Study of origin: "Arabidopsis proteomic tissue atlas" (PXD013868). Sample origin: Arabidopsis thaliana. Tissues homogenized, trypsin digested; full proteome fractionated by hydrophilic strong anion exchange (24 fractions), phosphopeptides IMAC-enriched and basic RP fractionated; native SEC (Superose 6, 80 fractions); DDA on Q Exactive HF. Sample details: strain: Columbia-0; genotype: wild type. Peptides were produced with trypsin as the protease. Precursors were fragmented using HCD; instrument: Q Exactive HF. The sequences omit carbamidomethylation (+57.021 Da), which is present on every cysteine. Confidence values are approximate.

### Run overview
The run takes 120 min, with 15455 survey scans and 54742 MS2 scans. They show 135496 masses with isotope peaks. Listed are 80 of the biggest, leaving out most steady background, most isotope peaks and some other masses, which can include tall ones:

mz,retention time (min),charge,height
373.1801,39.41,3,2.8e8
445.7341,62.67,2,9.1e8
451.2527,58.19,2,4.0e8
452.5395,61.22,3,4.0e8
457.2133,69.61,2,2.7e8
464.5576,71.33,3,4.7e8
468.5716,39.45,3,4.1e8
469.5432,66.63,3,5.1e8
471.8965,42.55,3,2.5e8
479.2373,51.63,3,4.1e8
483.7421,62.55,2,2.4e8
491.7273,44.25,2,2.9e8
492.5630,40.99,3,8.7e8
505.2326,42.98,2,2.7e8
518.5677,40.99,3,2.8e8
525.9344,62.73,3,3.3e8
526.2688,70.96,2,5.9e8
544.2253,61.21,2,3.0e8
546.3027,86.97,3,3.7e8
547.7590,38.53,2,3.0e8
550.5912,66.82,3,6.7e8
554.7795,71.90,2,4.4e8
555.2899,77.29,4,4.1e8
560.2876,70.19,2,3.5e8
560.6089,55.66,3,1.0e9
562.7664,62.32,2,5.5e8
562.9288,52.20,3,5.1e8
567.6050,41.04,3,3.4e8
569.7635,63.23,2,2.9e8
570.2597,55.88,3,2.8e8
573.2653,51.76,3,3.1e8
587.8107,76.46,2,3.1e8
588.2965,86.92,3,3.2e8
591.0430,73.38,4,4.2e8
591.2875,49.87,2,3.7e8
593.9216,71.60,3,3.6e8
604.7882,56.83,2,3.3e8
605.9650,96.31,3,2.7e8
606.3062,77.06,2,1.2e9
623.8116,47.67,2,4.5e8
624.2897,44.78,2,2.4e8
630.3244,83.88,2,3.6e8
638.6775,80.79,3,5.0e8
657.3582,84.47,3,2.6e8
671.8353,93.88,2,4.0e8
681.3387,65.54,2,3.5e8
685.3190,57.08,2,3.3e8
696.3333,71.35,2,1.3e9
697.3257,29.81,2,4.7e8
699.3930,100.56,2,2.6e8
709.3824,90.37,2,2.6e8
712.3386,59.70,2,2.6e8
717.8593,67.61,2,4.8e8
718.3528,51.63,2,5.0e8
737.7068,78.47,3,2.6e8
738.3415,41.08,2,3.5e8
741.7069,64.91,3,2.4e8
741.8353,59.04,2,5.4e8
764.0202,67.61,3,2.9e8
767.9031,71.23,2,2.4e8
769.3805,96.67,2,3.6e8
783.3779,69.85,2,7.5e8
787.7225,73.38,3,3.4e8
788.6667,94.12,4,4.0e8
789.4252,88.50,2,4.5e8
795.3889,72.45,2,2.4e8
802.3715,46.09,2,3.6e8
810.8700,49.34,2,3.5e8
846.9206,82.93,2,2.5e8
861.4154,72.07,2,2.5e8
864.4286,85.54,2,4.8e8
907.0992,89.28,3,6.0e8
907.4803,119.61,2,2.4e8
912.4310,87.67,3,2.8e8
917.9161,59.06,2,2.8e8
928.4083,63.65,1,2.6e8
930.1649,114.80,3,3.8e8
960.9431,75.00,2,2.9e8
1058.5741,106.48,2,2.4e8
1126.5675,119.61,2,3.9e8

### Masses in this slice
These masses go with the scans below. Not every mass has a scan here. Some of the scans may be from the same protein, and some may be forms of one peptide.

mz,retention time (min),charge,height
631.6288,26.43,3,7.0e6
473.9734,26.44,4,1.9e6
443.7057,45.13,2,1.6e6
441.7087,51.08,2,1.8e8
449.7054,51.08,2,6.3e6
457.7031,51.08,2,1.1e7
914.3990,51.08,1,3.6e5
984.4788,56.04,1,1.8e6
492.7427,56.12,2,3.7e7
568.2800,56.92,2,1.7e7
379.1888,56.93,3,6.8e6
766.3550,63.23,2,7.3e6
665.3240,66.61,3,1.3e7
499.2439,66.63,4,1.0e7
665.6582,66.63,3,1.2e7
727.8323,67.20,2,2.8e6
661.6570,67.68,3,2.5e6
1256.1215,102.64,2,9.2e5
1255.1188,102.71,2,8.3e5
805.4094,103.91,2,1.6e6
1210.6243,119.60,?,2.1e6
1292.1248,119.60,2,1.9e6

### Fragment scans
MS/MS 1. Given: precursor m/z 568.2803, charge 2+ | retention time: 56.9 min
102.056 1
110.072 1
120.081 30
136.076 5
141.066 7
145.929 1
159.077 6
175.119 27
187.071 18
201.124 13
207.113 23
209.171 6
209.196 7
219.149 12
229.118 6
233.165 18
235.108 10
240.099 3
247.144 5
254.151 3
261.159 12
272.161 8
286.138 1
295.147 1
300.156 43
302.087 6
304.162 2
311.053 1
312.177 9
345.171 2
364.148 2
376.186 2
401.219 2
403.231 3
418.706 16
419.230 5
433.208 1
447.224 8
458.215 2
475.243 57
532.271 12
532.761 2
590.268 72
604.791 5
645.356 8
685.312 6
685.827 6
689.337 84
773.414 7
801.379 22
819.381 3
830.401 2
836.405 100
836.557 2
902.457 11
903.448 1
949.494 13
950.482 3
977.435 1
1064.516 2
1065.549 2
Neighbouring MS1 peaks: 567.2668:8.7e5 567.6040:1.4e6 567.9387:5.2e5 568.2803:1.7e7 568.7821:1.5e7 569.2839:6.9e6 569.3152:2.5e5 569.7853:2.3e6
Ions assigned: 175.119 is y1 +R, 312.177 is y2 +H, 475.243 is y3 +Y, 590.268 is y4 +D, 689.337 is y5 +V, 345.171 is y5++, 836.405 is y6 +F, 418.706 is y6++, 949.494 is y7 +I, 1064.516 is y8 +D, 532.761 is y8++, 187.071 is b2 +AD, 300.156 is b3 +I, 447.224 is b4 +F, 458.215 is y3-NH3, 819.381 is y6-NH3, 159.077 is a2, 272.161 is a3, 419.230 is a4, 201.124 is int(DI-CO), 219.149 is int(FV-CO), 229.118 is int(DI), 233.165 is int(IF-CO), 247.144 is int(FV), 261.159 is int(IF), 376.186 is int(DIF), 110.072 is imm H, 120.081 is imm F, 136.076 is imm Y
Putative peptide: ADIFVDYHR
Conf.: 99%
Another precursor seems to contribute: SFEQIEVER, charge 2, m/z 568.78; its peaks: 235.108 is b2, 304.162 is y2, 364.148 is b3, 403.231 is y3, 532.271 is y4, 645.356 is y5, 773.414 is y6, 902.457 is y7

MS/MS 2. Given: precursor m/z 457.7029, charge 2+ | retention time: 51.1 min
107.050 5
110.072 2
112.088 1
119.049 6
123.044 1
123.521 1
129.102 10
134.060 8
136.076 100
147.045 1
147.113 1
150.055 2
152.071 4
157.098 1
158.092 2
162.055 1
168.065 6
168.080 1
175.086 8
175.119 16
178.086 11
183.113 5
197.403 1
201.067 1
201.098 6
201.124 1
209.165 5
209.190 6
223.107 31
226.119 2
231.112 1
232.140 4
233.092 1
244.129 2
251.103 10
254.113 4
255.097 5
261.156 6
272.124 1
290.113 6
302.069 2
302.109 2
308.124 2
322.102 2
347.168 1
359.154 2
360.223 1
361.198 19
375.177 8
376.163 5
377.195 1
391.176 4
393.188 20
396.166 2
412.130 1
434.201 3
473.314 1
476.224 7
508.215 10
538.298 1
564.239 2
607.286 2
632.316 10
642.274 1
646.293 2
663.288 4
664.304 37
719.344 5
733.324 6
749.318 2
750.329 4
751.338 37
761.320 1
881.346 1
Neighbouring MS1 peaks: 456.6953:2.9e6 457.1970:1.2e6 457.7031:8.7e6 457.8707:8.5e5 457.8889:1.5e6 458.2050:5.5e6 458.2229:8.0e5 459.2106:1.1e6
Ions assigned: 175.119 is y1 +R, 393.188 is y2 +W[Dioxidation], 508.215 is y3 +D, 607.286 is y4 +V, 664.304 is y5 +G, 751.338 is y6 +S, 251.103 is b2 +YS, 308.124 is b3 +G, 158.092 is y1-NH3, 375.177 is y2-H2O, 376.163 is y2-NH3, 646.293 is y5-H2O, 733.324 is y6-H2O, 233.092 is b2-H2O, 290.113 is b3-H2O, 223.107 is a2, 129.102 is int(GV-CO), 157.098 is int(GV), 226.119 is int(SGV-H2O), 244.129 is int(SGV), 272.124 is int(GVD), 359.154 is int(SGVD), 112.088 is imm R-NH3, 136.076 is imm Y
Putative peptide: YSGVDW[Dioxidation]R
Conf.: 90%

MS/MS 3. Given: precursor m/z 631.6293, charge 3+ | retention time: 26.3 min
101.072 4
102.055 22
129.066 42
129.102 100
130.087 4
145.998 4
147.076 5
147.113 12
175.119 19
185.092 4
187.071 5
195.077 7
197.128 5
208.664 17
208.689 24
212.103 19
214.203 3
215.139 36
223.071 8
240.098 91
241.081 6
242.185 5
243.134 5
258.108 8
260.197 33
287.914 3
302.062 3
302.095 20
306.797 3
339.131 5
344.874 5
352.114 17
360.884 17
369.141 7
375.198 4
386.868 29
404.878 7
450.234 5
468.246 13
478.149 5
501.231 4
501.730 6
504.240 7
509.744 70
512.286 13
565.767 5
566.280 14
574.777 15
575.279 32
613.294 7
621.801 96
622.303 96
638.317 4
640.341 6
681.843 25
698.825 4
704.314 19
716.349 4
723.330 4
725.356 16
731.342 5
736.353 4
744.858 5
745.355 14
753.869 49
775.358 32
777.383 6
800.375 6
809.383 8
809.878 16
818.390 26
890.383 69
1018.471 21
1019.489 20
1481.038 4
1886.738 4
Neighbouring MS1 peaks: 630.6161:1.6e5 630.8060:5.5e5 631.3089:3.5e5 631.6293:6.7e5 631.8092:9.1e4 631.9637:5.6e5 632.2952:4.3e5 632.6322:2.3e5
Ions assigned: 147.113 is y1 +K, 260.197 is y2 +L, 512.286 is y4 +HD, 640.341 is y5 +Q, 574.777 is y9++, 681.843 is y11++ +TL, 725.356 is y12++ +S, 753.869 is y13++ +G, 818.390 is y14++ +E, 258.108 is b2 +EQ, 129.102 is y1-H2O, 130.087 is y1-NH3, 242.185 is y2-H2O, 565.767 is y9-H2O++, 716.349 is y12-H2O++, 744.858 is y13-H2O++, 745.355 is y13-NH3++, 809.383 is y14-H2O++, 809.878 is y14-NH3++, 240.098 is b2-H2O, 241.081 is b2-NH3, 369.141 is b3-H2O, 102.055 is a1, 101.072 is imm Q
Putative peptide: EQEGSTLENQHQHDLK
Conf.: 99%
Another precursor seems to contribute: EIKDAEAEAER, charge 2, m/z 630.81; its peaks: 175.119 is y1, 243.134 is b2, 375.198 is y3, 504.240 is y4, 575.279 is y5, 775.358 is y7, 890.383 is y8

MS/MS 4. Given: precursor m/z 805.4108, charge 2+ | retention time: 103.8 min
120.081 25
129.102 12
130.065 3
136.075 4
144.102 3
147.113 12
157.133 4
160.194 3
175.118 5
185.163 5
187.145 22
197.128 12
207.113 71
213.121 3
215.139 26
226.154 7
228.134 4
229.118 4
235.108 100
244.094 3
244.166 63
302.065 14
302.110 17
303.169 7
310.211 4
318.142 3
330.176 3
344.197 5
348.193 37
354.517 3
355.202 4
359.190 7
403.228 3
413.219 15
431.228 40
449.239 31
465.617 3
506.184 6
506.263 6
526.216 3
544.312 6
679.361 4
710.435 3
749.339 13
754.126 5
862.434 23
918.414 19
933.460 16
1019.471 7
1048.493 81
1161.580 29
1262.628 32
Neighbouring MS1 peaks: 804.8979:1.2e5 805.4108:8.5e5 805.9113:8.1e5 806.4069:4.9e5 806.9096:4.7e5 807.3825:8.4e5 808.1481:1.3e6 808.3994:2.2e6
Ions assigned: 147.113 is y1 +K, 244.166 is y2 +P, 359.190 is y3 +D, 506.263 is y4 +F, 749.339 is y6 +NE, 862.434 is y7 +L, 933.460 is y8 +A, 1048.493 is y9 +N[Deamidated], 1161.580 is y10 +L, 1262.628 is y11 +T, 235.108 is b2 +SF, 348.193 is b3 +L, 449.239 is b4 +T, 129.102 is y1-H2O, 226.154 is y2-H2O, 679.361 is y12-H2O++, 330.176 is b3-H2O, 431.228 is b4-H2O, 544.312 is b5-H2O, 207.113 is a2, 187.145 is int(LT-CO), 197.128 is int(LT-H2O), 215.139 is int(LT), 228.134 is int(LN), 229.118 is int(LN[Deamidated]), 244.094 is int(NE), 120.081 is imm F
Putative peptide: SFLTLN[Deamidated]ALNEFDPK
Conf.: 99%

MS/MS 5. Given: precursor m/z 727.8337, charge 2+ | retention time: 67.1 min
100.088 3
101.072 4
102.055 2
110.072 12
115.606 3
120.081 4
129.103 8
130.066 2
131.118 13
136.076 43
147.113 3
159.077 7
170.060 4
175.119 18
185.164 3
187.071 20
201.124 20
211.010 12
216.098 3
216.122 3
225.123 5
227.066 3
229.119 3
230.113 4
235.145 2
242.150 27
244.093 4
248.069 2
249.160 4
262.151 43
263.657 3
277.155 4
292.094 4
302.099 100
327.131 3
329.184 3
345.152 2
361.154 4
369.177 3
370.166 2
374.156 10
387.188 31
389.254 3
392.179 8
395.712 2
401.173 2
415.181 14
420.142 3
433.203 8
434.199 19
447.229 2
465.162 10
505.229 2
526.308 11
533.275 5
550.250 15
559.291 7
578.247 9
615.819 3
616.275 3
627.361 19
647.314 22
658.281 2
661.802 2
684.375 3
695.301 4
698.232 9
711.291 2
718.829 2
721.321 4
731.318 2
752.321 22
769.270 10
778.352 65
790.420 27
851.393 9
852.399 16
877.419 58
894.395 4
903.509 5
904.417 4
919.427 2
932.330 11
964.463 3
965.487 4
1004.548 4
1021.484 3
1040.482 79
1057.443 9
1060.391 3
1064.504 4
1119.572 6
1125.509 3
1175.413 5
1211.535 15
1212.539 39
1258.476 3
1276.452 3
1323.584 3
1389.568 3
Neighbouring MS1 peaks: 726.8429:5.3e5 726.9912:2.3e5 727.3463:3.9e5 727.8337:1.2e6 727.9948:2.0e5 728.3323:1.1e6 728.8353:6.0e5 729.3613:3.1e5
Ions assigned: 175.119 is y1 +R, 262.151 is y2 +S, 434.199 is y4 +GD, 647.314 is y6 +NV, 778.352 is y7 +M, 877.419 is y8 +V, 1040.482 is y9 +Y, 187.071 is b2 +GE, 302.099 is b3 +D, 415.181 is b4 +I, 578.247 is b5 +Y, 159.077 is a2, 387.188 is a4, 550.250 is a5, 718.829 is p-H2O++, 201.124 is int(DI-CO), 229.119 is int(DI), 249.160 is int(IY-CO), 277.155 is int(IY), 392.179 is int(DIY), 102.055 is imm E, 136.076 is imm Y
Putative peptide: GEDIYVMNVGDSR
Conf.: 99%

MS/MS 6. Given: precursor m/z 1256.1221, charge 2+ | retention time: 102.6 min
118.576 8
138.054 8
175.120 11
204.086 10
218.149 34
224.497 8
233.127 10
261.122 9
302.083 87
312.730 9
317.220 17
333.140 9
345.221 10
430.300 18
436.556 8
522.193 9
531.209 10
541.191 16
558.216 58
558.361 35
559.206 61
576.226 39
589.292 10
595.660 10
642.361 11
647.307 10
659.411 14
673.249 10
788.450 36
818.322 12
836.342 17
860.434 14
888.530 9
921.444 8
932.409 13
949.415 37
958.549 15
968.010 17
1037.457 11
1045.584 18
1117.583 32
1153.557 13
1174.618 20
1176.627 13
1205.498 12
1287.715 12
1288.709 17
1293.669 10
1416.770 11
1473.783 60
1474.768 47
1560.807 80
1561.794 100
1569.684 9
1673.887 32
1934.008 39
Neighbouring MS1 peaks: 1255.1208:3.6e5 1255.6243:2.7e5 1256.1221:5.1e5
Ions assigned: 218.149 is y2 +AK, 317.220 is y3 +V, 430.300 is y4 +L, 558.361 is y6 +GA, 659.411 is y7 +T, 788.450 is y8 +E, 958.549 is y10 +AV, 1045.584 is y11 +S, 1174.618 is y12 +E, 1287.715 is y13 +I, 1416.770 is y14 +E, 1473.783 is y15 +G, 1560.807 is y16 +S, 1673.887 is y17 +L, 1934.008 is y19 +PY, 333.140 is b4, 576.226 is b6 +EN, 836.342 is b8 +PY, 949.415 is b9 +L, 558.216 is b6-H2O, 559.206 is b6-NH3, 818.322 is b8-H2O, 932.409 is b9-NH3, 1205.498 is b12-NH3, 233.127 is int(PY-CO), 261.122 is int(PY), 647.307 is int(PYLSGE), 1288.709 is y13 M+1
Putative peptide: TGSSENPYLSGEIESAVETGALVAK selected as M+2
Conf.: 99%

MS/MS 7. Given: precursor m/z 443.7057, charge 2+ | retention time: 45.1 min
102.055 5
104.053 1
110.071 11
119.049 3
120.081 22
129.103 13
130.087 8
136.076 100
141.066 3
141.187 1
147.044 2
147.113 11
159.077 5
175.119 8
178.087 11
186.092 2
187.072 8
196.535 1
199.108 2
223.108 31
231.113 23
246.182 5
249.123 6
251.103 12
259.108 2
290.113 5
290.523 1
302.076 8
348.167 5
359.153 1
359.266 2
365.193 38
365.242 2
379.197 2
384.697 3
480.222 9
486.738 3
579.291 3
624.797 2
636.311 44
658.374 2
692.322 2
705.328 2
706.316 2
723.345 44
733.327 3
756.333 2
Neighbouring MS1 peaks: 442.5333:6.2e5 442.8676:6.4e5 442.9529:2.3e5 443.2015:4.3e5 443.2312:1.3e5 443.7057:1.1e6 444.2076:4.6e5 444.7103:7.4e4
Relative to scan 2, the neutral mass is about 27.99 Da lighter. Recurring here: scan 2's b2 and y1. Shifted by that mass: that scan's y2 to 365.193, y3 to 480.222, y4 to 579.291, y5 to 636.311, y6 to 723.345.
Ions assigned: 175.119 is y1 +R, 365.193 is y2 +W[Trp->Kynurenin], 480.222 is y3 +D, 579.291 is y4 +V, 636.311 is y5 +G, 723.345 is y6 +S, 251.103 is b2 +YS, 348.167 is y2-NH3, 705.328 is y6-H2O, 706.316 is y6-NH3, 290.113 is b3-H2O, 223.108 is a2, 136.076 is imm Y
Putative peptide: YSGVDW[Trp->Kynurenin]R
Conf.: 90%

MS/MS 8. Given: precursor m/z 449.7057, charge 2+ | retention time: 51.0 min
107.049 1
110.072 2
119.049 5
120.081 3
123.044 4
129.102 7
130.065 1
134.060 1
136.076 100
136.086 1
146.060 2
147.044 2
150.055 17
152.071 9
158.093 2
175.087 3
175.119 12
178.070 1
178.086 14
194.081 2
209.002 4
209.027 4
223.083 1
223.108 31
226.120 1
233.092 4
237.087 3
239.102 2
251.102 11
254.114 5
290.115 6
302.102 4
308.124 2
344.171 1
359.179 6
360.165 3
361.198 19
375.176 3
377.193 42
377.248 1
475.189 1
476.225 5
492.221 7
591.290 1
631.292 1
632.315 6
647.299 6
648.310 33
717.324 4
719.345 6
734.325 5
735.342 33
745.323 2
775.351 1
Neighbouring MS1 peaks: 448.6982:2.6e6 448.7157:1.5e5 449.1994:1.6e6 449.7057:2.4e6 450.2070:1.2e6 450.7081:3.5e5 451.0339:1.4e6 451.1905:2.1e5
Against scan 7, this peptide measures about 12.00 Da heavier. Shared peaks include that scan's b2 and y1. Shifted by that mass: that scan's y2 to 377.193, y3 to 492.221, y4 to 591.290, y5 to 648.310, y6 to 735.342.
Ions assigned: 175.119 is y1 +R, 377.193 is y2 +W[Oxidation], 492.221 is y3 +D, 591.290 is y4 +V, 648.310 is y5 +G, 735.342 is y6 +S, 251.102 is b2 +YS, 308.124 is b3 +G, 158.093 is y1-NH3, 360.165 is y2-NH3, 475.189 is y3-NH3, 233.092 is b2-H2O, 290.115 is b3-H2O, 223.108 is a2, 136.076 is imm Y
Putative peptide: YSGVDW[Oxidation]R
Conf.: 75%
Not ruled out: anything else, probability 25%

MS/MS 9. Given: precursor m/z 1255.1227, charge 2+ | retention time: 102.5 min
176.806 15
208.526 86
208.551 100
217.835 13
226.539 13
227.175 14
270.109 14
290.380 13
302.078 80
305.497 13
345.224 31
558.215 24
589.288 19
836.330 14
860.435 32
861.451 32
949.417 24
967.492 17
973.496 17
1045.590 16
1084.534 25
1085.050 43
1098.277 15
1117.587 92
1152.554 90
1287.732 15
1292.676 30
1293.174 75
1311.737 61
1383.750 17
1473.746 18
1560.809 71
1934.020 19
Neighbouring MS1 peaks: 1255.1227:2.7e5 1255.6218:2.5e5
Ions assigned: 1045.590 is y11, 1287.732 is y13 +IE, 1560.809 is y16 +SGE, 1934.020 is y19 +PYL, 967.492 is y19++, 836.330 is b8, 949.417 is b9 +L, 558.215 is b6-H2O
Putative peptide: TGSSENPYLSGEIESAVETGALVAK
Conf.: 60%
Not ruled out: anything else, probability 40%

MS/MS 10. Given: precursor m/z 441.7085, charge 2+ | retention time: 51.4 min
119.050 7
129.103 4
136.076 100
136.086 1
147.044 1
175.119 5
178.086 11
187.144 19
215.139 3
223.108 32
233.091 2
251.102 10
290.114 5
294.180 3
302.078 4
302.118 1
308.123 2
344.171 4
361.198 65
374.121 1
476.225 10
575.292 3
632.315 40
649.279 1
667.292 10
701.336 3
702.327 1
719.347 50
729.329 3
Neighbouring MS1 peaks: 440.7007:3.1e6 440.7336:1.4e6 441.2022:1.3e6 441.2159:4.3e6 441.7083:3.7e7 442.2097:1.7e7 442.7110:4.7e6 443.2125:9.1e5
Against scan 7, this peptide measures about 3.99 Da lighter. Shared peaks include scan 7's b2 and y1. Shifted by that mass: that scan's y2 to 361.198, y3 to 476.225, y4 to 575.292, y5 to 632.315, y6 to 719.347.
Ions assigned: 175.119 is y1 +R, 361.198 is y2 +W, 476.225 is y3 +D, 575.292 is y4 +V, 632.315 is y5 +G, 719.347 is y6 +S, 251.102 is b2 +YS, 308.123 is b3 +G, 344.171 is y2-NH3, 701.336 is y6-H2O, 702.327 is y6-NH3, 233.091 is b2-H2O, 290.114 is b3-H2O, 223.108 is a2, 136.076 is imm Y
Putative peptide: YSGVDWR
Conf.: 99%

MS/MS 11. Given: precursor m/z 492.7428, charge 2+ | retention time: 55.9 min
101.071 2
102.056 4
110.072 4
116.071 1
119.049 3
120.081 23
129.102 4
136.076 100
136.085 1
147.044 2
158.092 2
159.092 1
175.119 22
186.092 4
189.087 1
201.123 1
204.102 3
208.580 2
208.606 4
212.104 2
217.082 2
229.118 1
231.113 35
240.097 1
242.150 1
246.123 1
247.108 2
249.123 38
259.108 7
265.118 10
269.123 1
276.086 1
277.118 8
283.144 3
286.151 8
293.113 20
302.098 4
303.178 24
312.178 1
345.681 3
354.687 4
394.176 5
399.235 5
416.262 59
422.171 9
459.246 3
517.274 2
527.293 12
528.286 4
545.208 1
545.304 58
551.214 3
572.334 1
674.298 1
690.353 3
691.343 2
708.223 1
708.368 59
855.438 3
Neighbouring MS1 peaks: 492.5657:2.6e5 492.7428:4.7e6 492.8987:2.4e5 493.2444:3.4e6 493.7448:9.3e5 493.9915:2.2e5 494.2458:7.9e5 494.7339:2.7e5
Ions assigned: 175.119 is y1 +R, 303.178 is y2 +Q, 416.262 is y3 +L, 545.304 is y4 +E, 708.368 is y5 +Y, 354.687 is y5++, 855.438 is y6 +F, 277.118 is b2 +EF, 158.092 is y1-NH3, 286.151 is y2-NH3, 399.235 is y3-NH3, 527.293 is y4-H2O, 690.353 is y5-H2O, 691.343 is y5-NH3, 345.681 is y5-H2O++, 259.108 is b2-H2O, 422.171 is b3-H2O, 551.214 is b4-H2O, 102.056 is a1, 249.123 is a2, 242.150 is int(LQ), 265.118 is int(YE-CO), 293.113 is int(YE), 101.071 is imm Q, 120.081 is imm F, 136.076 is imm Y
Putative peptide: EFYELQR
Conf.: 99%

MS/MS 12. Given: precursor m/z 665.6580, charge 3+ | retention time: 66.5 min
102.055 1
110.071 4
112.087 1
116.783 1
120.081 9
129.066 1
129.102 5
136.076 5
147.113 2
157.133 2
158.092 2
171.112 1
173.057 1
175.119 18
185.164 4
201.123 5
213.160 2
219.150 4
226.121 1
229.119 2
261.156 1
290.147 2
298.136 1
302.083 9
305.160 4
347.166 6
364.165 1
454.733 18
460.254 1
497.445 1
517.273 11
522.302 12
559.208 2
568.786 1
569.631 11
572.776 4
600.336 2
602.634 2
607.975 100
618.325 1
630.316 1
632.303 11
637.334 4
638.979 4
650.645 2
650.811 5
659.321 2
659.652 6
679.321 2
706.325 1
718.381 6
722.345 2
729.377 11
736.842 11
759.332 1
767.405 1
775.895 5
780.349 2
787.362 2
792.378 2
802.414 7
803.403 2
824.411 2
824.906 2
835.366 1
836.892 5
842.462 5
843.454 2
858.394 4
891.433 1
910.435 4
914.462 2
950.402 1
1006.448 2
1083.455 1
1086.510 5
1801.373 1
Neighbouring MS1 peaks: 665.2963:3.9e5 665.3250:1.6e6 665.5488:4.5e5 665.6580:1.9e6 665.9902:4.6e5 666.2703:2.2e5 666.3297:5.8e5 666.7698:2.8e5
Ions assigned: 175.119 is y1 +R, 522.302 is y4 +TVF, 637.334 is y5 +D, 454.733 is y7++ +RD, 568.786 is y9++ +ID, 618.325 is y10++ +V, 718.381 is y12++ +SL, 775.895 is y13++ +D, 569.631 is y14+++ +R, 607.975 is y15+++ +D, 173.057 is b2 +GD, 559.208 is b5 +DRD, 759.332 is b7 +SL, 858.394 is b8 +V, 1086.510 is b10 +ID, 679.321 is b12++ +RD, 736.842 is b13++ +D, 787.362 is b14++ +T, 836.892 is b15++ +V, 910.435 is b16++ +F, 158.092 is y1-NH3, 305.160 is y2-NH3, 891.433 is y7-NH3, 1006.448 is y8-NH3, 659.321 is p-H2O+++, 659.652 is p-NH3+++, 112.087 is imm R-NH3, 120.081 is imm F
Putative peptide: GDDRDSLVIDRDDTVFR selected as M+1
Conf.: 99%

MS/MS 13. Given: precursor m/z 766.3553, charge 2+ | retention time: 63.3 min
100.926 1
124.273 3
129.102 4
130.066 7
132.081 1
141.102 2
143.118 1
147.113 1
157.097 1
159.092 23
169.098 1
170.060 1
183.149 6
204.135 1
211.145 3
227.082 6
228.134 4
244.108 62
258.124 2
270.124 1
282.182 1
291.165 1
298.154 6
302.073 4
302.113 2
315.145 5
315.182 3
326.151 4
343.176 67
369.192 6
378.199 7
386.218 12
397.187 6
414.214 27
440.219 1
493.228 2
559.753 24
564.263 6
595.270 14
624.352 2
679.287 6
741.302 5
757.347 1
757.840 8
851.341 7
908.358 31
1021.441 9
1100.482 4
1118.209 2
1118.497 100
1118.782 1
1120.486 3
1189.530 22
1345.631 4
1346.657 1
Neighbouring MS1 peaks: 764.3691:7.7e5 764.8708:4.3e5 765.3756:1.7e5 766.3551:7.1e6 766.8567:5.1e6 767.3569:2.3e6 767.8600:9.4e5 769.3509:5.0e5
Ions assigned: 147.113 is y1 +K, 204.135 is y2 +G, 291.165 is y3 +S, 378.199 is y4 +S, 493.228 is y5 +D, 564.263 is y6 +A, 679.287 is y7 +D, 851.341 is y9 +GD, 908.358 is y10 +G, 1021.441 is y11 +I, 1118.497 is y12 +P, 559.753 is y12++, 1189.530 is y13 +A, 595.270 is y13++, 1345.631 is y15 +GV, 244.108 is b2 +WG, 343.176 is b3 +V, 414.214 is b4 +A, 624.352 is b6 +PI, 129.102 is y1-H2O, 1100.482 is y12-H2O, 315.182 is a3, 386.218 is a4, 757.347 is p-H2O++, 757.840 is p-NH3++, 141.102 is int(AP-CO), 157.097 is int(GV), 169.098 is int(AP), 183.149 is int(PI-CO), 211.145 is int(PI), 228.134 is int(GVA), 282.182 is int(API), 159.092 is imm W
Putative peptide: WGVAPIGGDDADSSGK
Conf.: 99%

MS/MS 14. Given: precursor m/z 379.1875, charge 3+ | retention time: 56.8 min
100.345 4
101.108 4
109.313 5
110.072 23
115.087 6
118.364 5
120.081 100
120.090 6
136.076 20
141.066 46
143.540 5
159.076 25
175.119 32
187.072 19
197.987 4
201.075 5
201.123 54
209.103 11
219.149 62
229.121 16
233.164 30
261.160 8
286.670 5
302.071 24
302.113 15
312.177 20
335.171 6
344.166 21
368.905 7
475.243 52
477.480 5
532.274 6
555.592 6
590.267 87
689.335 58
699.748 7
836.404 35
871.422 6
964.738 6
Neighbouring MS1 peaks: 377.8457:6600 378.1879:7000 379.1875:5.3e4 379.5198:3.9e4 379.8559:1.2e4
The same neutral mass as scan 1, in a different charge state and at about the same time. Recurring here: scan 1's b2, y1, y2, y3, y4, y5 and y6.
Ions assigned: 175.119 is y1 +R, 312.177 is y2 +H, 475.243 is y3 +Y, 590.267 is y4 +D, 689.335 is y5 +V, 836.404 is y6 +F, 187.072 is b2 +AD, 159.076 is a2, 233.164 is int(IF-CO), 261.160 is int(IF), 110.072 is imm H, 120.081 is imm F, 136.076 is imm Y
Putative peptide: ADIFVDYHR
Conf.: 99%

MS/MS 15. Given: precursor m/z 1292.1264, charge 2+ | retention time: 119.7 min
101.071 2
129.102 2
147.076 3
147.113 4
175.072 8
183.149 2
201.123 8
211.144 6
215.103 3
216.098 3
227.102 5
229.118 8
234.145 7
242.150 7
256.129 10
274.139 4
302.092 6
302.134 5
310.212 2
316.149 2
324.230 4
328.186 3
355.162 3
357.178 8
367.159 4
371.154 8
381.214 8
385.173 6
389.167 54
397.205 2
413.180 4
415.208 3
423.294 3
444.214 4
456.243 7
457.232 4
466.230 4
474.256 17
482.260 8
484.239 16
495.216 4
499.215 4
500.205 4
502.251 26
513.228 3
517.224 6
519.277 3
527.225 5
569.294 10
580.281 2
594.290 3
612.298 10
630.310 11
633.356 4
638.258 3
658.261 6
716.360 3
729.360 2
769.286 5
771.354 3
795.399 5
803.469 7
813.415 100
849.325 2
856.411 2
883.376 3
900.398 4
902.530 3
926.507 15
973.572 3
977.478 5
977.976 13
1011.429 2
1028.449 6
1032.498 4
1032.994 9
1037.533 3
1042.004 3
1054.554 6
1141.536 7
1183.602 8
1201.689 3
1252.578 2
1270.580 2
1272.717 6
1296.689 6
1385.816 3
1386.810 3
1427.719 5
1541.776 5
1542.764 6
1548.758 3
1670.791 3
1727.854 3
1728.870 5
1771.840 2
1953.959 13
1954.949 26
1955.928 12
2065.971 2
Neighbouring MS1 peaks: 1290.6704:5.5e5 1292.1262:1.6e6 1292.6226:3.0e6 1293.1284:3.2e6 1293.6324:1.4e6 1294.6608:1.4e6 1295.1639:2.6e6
Ions assigned: 147.113 is y1 +K, 234.145 is y2 +S, 381.214 is y3 +F, 482.260 is y4 +T, 569.294 is y5 +S, 716.360 is y6 +F, 813.415 is y7 +P, 926.507 is y8 +I, 1054.554 is y9 +Q, 1183.602 is y10 +E, 1296.689 is y11 +L, 1427.719 is y12 +M, 1541.776 is y13 +N, 1727.854 is y14 +W, 1953.959 is y16 +PE, 977.478 is y16++, 175.072 is b2 +SS, 274.139 is b3 +V, 389.167 is b4 +D, 502.251 is b5 +I, 630.310 is b6 +Q, 856.411 is b8 +PE, 129.102 is y1-H2O, 795.399 is y7-H2O, 1037.533 is y9-NH3, 1032.498 is y17-H2O++, 1032.994 is y17-NH3++, 256.129 is b3-H2O, 371.154 is b4-H2O, 484.239 is b5-H2O, 612.298 is b6-H2O, 147.076 is a2, 474.256 is a5, 183.149 is int(IP-CO), 201.123 is int(DI-CO), 211.144 is int(IP), 215.103 is int(VD), 227.102 is int(PE), 229.118 is int(DI), 242.150 is int(IQ), 302.134 is int(SVD), 328.186 is int(VDI), 355.162 is int(QPE), 357.178 is int(DIQ), 413.180 is int(PEW), 456.243 is int(VDIQ), 527.225 is int(PEWN), 580.281 is int(PFSTF), 771.354 is int(PEWNML), 101.071 is imm Q, 1728.870 is y14 M+1, 1954.949 is y16 M+1
Putative peptide: SSVDIQPEWNMLEQIPFSTFSK
Conf.: 99%

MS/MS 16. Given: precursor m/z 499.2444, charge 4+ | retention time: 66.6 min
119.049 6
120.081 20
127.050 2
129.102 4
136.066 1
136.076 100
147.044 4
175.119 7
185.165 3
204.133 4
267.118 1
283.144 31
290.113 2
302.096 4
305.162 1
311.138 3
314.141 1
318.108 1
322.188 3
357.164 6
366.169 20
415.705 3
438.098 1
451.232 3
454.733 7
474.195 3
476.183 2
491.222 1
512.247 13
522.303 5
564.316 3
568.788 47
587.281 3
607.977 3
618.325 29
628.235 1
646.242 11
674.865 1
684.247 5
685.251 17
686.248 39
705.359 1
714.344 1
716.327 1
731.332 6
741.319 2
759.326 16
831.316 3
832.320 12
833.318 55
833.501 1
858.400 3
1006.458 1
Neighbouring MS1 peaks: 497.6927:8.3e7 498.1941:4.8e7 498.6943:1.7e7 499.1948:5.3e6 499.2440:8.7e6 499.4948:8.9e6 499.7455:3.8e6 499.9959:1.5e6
Ions assigned: 175.119 is y1 +R, 322.188 is y2 +F, 522.303 is y4 +TV, 454.733 is y7++ +RDD, 512.247 is y8++ +D, 568.788 is y9++ +I, 618.325 is y10++ +V, 674.865 is y11++ +L, 607.977 is y15+++, 646.242 is b6, 759.326 is b7 +L, 858.400 is b8 +V, 305.162 is y2-NH3, 1006.458 is y8-NH3, 628.235 is b6-H2O, 741.319 is b7-H2O, 731.332 is a7, 474.195 is int(DRDS), 120.081 is imm F
Putative peptide: GDDRDSLVIDRDDTVFR
Conf.: 99%

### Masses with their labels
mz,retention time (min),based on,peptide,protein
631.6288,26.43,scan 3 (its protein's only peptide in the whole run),EQEGSTLENQHQHDLK,TAF4B (rests on one peptide)
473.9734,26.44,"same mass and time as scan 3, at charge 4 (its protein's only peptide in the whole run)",EQEGSTLENQHQHDLK,TAF4B (rests on one peptide)
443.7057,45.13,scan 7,YSGVDW[Trp->Kynurenin]R,TIF3D1
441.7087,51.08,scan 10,YSGVDWR,TIF3D1
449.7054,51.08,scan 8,YSGVDW[Oxidation]R (uncertain),"TIF3D1, if the peptide is right"
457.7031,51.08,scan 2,YSGVDW[Dioxidation]R,TIF3D1
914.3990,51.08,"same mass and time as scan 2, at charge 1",YSGVDW[Dioxidation]R,TIF3D1
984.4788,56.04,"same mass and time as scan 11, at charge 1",EFYELQR,BIG
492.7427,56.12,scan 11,EFYELQR,BIG
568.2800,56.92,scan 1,ADIFVDYHR,BIG
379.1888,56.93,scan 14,ADIFVDYHR,BIG
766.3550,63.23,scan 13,WGVAPIGGDDADSSGK,BIG
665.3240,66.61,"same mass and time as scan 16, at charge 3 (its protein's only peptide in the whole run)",GDDRDSLVIDRDDTVFR,Uncharacterized protein F8M21_160 (Q9LXF5) (rests on one peptide)
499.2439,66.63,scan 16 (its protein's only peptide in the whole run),GDDRDSLVIDRDDTVFR,Uncharacterized protein F8M21_160 (Q9LXF5) (rests on one peptide)
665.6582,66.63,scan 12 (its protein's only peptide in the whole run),GDDRDSLVIDRDDTVFR selected as M+1,Uncharacterized protein F8M21_160 (Q9LXF5) (rests on one peptide)
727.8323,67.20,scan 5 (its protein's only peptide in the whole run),GEDIYVMNVGDSR,PLL5 (rests on one peptide)
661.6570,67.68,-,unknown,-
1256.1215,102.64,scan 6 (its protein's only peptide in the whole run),TGSSENPYLSGEIESAVETGALVAK selected as M+2,MLN51 (rests on one peptide)
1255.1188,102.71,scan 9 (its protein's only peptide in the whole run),TGSSENPYLSGEIESAVETGALVAK (uncertain),"MLN51, if the peptide is right (rests on one peptide)"
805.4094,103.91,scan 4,SFLTLN[Deamidated]ALNEFDPK,TIF3D1
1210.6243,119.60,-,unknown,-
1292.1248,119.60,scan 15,SSVDIQPEWNMLEQIPFSTFSK,TIF3D1

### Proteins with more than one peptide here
- Scans 1, 11, 13 and 14: 3 peptides of Auxin transport protein BIG (BIG, Q9SRU2). These scans cover residues 53-68, 1291-1297 and 2955-2963 of its 5098 residues.
- Scans 2, 4, 7, 10 and 15: 3 peptides of Eukaryotic translation initiation factor 3 subunit D (TIF3D1, P56820). These scans cover residues 183-204 and 409-429 of its 591 residues. Scan 8 may belong here too.